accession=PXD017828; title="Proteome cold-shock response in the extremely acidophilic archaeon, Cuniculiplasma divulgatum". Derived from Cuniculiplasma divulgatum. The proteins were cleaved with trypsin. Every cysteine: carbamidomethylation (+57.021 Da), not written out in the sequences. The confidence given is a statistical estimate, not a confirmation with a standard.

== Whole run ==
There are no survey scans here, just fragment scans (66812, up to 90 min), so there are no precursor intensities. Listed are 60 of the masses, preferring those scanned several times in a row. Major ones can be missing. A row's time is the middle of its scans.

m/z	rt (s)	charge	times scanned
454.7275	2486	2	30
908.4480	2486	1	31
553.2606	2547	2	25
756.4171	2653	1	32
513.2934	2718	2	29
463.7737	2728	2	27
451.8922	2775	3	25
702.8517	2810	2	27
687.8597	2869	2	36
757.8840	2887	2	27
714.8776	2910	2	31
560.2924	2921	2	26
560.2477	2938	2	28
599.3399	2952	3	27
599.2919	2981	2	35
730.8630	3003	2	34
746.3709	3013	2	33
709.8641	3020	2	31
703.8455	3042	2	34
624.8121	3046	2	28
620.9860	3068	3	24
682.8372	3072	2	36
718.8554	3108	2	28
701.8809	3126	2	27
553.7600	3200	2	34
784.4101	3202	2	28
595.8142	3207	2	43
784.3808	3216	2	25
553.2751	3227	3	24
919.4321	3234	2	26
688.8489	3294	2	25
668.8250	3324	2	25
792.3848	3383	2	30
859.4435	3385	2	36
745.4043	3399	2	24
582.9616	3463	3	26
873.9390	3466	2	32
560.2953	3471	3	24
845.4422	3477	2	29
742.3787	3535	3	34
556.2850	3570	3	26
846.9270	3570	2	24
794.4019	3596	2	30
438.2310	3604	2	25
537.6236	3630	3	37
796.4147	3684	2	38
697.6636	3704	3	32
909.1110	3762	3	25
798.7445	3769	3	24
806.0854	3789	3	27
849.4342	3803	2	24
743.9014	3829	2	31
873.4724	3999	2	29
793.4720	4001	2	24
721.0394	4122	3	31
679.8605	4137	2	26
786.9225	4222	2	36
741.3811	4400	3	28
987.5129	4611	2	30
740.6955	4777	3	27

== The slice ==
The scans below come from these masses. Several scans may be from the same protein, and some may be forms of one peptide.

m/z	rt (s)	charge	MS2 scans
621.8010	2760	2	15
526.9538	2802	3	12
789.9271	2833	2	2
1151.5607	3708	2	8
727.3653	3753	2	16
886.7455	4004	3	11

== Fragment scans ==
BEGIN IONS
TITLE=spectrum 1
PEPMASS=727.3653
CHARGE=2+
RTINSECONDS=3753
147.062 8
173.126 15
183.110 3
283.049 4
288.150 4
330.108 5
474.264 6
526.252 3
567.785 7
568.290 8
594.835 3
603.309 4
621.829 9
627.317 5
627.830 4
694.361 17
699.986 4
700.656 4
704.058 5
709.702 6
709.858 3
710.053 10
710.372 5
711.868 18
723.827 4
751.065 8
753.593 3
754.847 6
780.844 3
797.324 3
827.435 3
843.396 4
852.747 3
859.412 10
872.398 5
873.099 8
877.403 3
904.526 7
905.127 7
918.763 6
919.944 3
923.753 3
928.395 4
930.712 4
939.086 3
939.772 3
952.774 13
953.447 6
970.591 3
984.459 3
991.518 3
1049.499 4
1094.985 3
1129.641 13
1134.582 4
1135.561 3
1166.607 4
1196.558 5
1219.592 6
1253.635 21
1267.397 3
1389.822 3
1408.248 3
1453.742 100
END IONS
ID: SISYEELDVLTGK
Match confidence: 60%
Runners-up: anything else - 40%
Source protein: acetate--CoA ligase (CPM_0020, A0A1N5S075), if the peptide is right
Peak labels:
* 173.13 = a2+
* 183.11 = b2-H2O+
* 288.15 = b3+
* 627.32 = y11++
* 1166.61 = y10+
* 1253.64 = y11+
* 1453.74 = parent+

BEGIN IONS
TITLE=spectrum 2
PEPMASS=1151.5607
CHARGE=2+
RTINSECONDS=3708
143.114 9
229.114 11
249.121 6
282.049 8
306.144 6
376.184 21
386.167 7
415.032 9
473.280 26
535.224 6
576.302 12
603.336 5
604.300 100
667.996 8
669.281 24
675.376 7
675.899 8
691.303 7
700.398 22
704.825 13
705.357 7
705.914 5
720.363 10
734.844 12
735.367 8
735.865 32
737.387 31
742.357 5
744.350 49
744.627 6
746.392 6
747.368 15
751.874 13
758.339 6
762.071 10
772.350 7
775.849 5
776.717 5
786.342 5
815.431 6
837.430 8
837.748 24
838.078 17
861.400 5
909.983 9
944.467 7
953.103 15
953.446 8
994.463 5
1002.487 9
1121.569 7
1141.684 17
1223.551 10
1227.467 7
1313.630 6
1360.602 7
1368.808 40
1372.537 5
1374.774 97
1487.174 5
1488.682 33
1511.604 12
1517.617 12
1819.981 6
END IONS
ID: AAYLGQDPGDISGLEDPSVIER
Match confidence: 90%
Source protein: acetate--CoA ligase (CPM_0020, A0A1N5S075)
Peak labels:
* 306.14 = b3+
* 603.34 = y5+
* 604.30 = b6+
* 700.40 = y6+
* 735.37 = y14-NH3++
* 815.43 = y7+
* 944.47 = y8+

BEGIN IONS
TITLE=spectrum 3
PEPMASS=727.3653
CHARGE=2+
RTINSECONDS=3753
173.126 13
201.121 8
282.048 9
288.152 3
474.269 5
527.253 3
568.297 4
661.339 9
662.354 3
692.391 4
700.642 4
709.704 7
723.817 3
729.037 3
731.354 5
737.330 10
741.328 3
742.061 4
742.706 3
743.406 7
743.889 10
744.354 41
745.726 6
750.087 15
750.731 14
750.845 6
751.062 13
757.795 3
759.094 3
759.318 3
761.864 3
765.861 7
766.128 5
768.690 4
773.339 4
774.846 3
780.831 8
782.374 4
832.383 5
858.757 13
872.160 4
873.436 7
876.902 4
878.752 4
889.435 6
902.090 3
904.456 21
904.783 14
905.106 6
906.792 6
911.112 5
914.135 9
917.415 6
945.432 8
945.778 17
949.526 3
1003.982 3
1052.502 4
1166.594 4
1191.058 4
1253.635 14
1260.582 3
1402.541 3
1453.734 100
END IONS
ID: SISYEELDVLTGK
Match confidence: 60%
Runners-up: anything else - 40%
Source protein: acetate--CoA ligase (CPM_0020, A0A1N5S075), if the peptide is right
Peak labels:
* 173.13 = a2+
* 201.12 = b2+
* 288.15 = b3+
* 1166.59 = y10+
* 1253.64 = y11+
* 1453.73 = parent+

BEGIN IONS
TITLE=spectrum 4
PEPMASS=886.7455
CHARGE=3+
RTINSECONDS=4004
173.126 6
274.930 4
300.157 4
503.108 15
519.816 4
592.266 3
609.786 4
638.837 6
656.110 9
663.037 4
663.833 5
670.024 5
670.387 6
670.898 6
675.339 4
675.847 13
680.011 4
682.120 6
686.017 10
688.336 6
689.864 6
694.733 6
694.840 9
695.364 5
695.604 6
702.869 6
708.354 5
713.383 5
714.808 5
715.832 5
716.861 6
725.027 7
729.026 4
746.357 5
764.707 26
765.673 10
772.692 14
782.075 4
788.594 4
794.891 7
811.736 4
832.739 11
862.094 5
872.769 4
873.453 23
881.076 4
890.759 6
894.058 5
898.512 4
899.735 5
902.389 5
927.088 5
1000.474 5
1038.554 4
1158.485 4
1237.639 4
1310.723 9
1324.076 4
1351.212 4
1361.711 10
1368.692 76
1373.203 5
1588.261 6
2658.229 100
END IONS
ID: INKDELDFNELLQNGEYMESEK
Match confidence: 60%
Runners-up: anything else - 40%
Source protein: acetate--CoA ligase (CPM_0020, A0A1N5S075), if the peptide is right
Peak labels:
* 609.79 = b10++
* 695.36 = b6-H2O+
* 713.38 = b6+
* 881.08 = parent-NH3+++
* 2658.23 = parent+

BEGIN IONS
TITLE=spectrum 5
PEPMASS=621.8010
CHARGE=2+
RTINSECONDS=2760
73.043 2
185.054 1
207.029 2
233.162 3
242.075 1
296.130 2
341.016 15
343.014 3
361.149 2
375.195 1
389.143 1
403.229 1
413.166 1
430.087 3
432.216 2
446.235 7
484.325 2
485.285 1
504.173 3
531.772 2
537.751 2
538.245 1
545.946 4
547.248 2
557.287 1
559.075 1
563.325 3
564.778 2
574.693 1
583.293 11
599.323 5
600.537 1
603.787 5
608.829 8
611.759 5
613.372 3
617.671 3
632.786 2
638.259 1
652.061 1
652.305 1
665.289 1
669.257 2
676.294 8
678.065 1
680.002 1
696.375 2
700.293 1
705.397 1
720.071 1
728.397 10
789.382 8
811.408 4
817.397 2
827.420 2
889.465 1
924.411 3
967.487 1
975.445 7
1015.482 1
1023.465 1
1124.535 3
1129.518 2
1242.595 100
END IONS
ID: IGPGEIEDAADR
Match confidence: 90%
Source protein: acetate--CoA ligase (CPM_0020, A0A1N5S075)
Peak labels:
* 432.22 = y4+
* 547.25 = y5+
* 676.29 = y6+
* 789.38 = y7+
* 975.45 = y9+
* 1129.52 = y11+
* 1242.60 = parent+

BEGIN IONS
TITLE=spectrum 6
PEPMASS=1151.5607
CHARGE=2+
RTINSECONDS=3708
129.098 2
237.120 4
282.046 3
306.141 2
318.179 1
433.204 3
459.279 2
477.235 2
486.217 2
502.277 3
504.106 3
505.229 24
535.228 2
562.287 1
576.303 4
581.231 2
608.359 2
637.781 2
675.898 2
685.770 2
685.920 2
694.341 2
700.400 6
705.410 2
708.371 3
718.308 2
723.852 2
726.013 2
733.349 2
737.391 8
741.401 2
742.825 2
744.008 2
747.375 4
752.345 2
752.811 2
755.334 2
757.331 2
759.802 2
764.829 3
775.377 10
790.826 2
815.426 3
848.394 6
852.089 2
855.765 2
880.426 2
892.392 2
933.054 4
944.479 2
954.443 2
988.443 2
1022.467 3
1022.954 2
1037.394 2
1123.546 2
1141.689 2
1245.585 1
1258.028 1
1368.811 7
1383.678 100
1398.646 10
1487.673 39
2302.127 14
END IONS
Same precursor as scan 2 and at about the same time. Recurring here: scan 2's b3+, y6+, y7+ and y8+.
ID: AAYLGQDPGDISGLEDPSVIER
Match confidence: 90%
Source protein: acetate--CoA ligase (CPM_0020, A0A1N5S075)
Peak labels:
* 306.14 = b3+
* 700.40 = y6+
* 815.43 = y7+
* 944.48 = y8+
* 988.44 = b10+
* 1245.59 = b13+
* 1487.67 = b15+
* 2302.13 = parent+

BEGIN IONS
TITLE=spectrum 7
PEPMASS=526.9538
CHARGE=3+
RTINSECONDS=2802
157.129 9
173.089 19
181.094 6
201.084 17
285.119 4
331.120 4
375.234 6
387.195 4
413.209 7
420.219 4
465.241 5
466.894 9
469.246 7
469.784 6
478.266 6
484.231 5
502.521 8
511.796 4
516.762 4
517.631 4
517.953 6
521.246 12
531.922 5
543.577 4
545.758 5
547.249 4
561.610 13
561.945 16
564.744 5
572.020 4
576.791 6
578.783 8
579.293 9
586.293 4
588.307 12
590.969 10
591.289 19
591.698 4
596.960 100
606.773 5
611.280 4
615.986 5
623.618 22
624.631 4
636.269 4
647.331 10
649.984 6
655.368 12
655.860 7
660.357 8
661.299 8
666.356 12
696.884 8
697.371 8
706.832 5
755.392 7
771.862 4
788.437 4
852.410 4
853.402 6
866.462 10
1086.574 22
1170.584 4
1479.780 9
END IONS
ID: VSGVVESAAIGVPHEK
Match confidence: 90%
Source protein: acetate--CoA ligase (CPM_0020, A0A1N5S075)
Peak labels:
* 413.21 = y3+
* 666.36 = y6+
* 696.88 = y14++
* 1479.78 = y15+

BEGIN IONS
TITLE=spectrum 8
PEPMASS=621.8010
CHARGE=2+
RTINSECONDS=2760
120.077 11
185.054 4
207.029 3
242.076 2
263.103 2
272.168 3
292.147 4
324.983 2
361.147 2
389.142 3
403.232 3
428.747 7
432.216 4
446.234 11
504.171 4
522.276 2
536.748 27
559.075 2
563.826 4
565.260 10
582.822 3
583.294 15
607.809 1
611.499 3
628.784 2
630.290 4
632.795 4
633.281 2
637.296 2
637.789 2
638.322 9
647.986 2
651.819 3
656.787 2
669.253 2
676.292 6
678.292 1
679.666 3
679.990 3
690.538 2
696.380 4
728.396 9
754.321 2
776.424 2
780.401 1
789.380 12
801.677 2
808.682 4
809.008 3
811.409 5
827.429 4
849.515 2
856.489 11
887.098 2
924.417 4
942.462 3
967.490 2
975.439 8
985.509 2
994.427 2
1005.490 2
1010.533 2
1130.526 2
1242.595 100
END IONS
Same precursor as scan 5 and at about the same time. Recurring here: that scan's y4+, y6+, y7+ and y9+.
ID: IGPGEIEDAADR
Match confidence: 99%
Source protein: acetate--CoA ligase (CPM_0020, A0A1N5S075)
Peak labels:
* 432.22 = y4+
* 536.75 = y10++
* 565.26 = y11++
* 676.29 = y6+
* 789.38 = y7+
* 975.44 = y9+
* 1242.60 = parent+

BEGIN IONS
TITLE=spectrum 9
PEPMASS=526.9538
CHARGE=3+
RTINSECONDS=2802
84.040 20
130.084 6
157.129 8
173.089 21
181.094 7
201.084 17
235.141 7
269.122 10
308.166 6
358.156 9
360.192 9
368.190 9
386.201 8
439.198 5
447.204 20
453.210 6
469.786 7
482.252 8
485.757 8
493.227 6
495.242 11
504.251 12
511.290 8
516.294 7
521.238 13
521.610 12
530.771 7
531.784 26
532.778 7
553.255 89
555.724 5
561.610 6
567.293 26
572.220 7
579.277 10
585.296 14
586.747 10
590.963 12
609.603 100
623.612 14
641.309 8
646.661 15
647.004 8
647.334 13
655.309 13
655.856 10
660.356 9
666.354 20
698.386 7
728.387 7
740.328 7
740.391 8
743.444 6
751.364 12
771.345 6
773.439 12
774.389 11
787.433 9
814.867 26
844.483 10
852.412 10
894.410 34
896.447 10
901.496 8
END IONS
ID: VSGVVESAAIGVPHEK
Match confidence: 60%
Runners-up: anything else - 40%
Source protein: acetate--CoA ligase (CPM_0020, A0A1N5S075), if the peptide is right
Peak labels:
* 130.08 = y1-NH3+
* 666.35 = y6+
* 740.39 = y15++

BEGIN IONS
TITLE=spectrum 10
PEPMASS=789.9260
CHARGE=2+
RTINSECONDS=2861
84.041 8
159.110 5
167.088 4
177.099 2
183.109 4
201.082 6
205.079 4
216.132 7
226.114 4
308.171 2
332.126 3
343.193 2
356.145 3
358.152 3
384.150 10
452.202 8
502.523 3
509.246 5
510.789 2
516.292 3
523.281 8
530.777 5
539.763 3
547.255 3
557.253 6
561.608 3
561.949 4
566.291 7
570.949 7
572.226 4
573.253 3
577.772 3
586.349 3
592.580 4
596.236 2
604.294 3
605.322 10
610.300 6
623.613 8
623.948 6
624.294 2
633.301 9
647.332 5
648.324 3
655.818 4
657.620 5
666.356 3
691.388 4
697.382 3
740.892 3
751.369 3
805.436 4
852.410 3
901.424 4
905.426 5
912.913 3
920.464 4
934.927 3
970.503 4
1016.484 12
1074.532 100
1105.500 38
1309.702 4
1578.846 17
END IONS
ID: VSGVVESAAIGVPHEK
Match confidence: 60%
Runners-up: anything else - 40%
Source protein: acetate--CoA ligase (CPM_0020, A0A1N5S075), if the peptide is right
Peak labels:
* 159.11 = a2+
* 216.13 = a3+
* 343.19 = b4+
* 666.36 = y6+
* 970.50 = b11+
* 1578.85 = parent+

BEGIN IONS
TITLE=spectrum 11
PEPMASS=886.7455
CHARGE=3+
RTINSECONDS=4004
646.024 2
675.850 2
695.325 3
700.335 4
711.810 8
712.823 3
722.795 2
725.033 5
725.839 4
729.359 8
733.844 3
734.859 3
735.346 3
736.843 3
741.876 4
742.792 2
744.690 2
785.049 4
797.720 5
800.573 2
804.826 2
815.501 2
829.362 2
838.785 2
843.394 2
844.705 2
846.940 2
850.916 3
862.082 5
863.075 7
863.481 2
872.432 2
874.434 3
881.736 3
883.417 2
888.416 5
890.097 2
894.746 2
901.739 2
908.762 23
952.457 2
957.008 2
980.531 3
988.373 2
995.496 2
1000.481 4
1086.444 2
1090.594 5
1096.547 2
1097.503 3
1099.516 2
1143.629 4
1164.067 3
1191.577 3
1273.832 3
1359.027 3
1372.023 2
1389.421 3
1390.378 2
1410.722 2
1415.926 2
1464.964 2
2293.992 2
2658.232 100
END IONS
ID: INKDELDFNELLQNGEYMESEK
Match confidence: 60%
Runners-up: anything else - 40%
Source protein: acetate--CoA ligase (CPM_0020, A0A1N5S075), if the peptide is right
Peak labels:
* 872.43 = b15++
* 1086.44 = y9+
* 2658.23 = parent+

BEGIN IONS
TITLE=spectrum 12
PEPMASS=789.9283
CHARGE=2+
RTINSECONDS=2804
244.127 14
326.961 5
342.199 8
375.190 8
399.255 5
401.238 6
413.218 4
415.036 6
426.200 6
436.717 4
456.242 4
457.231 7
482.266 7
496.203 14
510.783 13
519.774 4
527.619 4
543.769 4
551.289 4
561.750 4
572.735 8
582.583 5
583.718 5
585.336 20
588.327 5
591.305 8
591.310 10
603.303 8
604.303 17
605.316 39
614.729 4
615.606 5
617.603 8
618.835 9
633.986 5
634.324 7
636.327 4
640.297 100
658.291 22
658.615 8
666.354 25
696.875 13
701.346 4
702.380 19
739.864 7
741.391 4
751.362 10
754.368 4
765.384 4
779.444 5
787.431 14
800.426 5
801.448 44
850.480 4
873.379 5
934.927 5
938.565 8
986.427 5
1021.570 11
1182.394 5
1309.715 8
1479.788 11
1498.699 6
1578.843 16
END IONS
The same neutral mass as scan 7, in a different charge state and at about the same time. Recurring here: scan 7's y3+, y6+, y14++ and y15+.
ID: VSGVVESAAIGVPHEK
Match confidence: 90%
Source protein: acetate--CoA ligase (CPM_0020, A0A1N5S075)
Peak labels:
* 244.13 = b3+
* 413.22 = y3+
* 618.84 = y12++
* 666.35 = y6+
* 696.88 = y14++
* 779.44 = y7+
* 800.43 = b9+
* 850.48 = y8+
* 1479.79 = y15+
* 1578.84 = parent+

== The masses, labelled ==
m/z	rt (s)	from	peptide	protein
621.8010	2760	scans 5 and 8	IGPGEIEDAADR	acetate--CoA ligase (A0A1N5S075)
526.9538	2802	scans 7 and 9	VSGVVESAAIGVPHEK	acetate--CoA ligase (A0A1N5S075)
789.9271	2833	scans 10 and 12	VSGVVESAAIGVPHEK	acetate--CoA ligase (A0A1N5S075)
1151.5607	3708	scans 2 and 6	AAYLGQDPGDISGLEDPSVIER	acetate--CoA ligase (A0A1N5S075)
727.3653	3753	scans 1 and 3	SISYEELDVLTGK (uncertain)	acetate--CoA ligase (A0A1N5S075), if the peptide is right
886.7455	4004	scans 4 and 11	INKDELDFNELLQNGEYMESEK (uncertain)	acetate--CoA ligase (A0A1N5S075), if the peptide is right

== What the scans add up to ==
- Scans 2, 5, 6, 7, 8 and 12: 3 peptides of acetate--CoA ligase (CPM_0020, A0A1N5S075). These scans cover residues 510-537 and 596-617 of its 625 residues. Scans 1, 3, 4, 9, 10 and 11 may belong here too.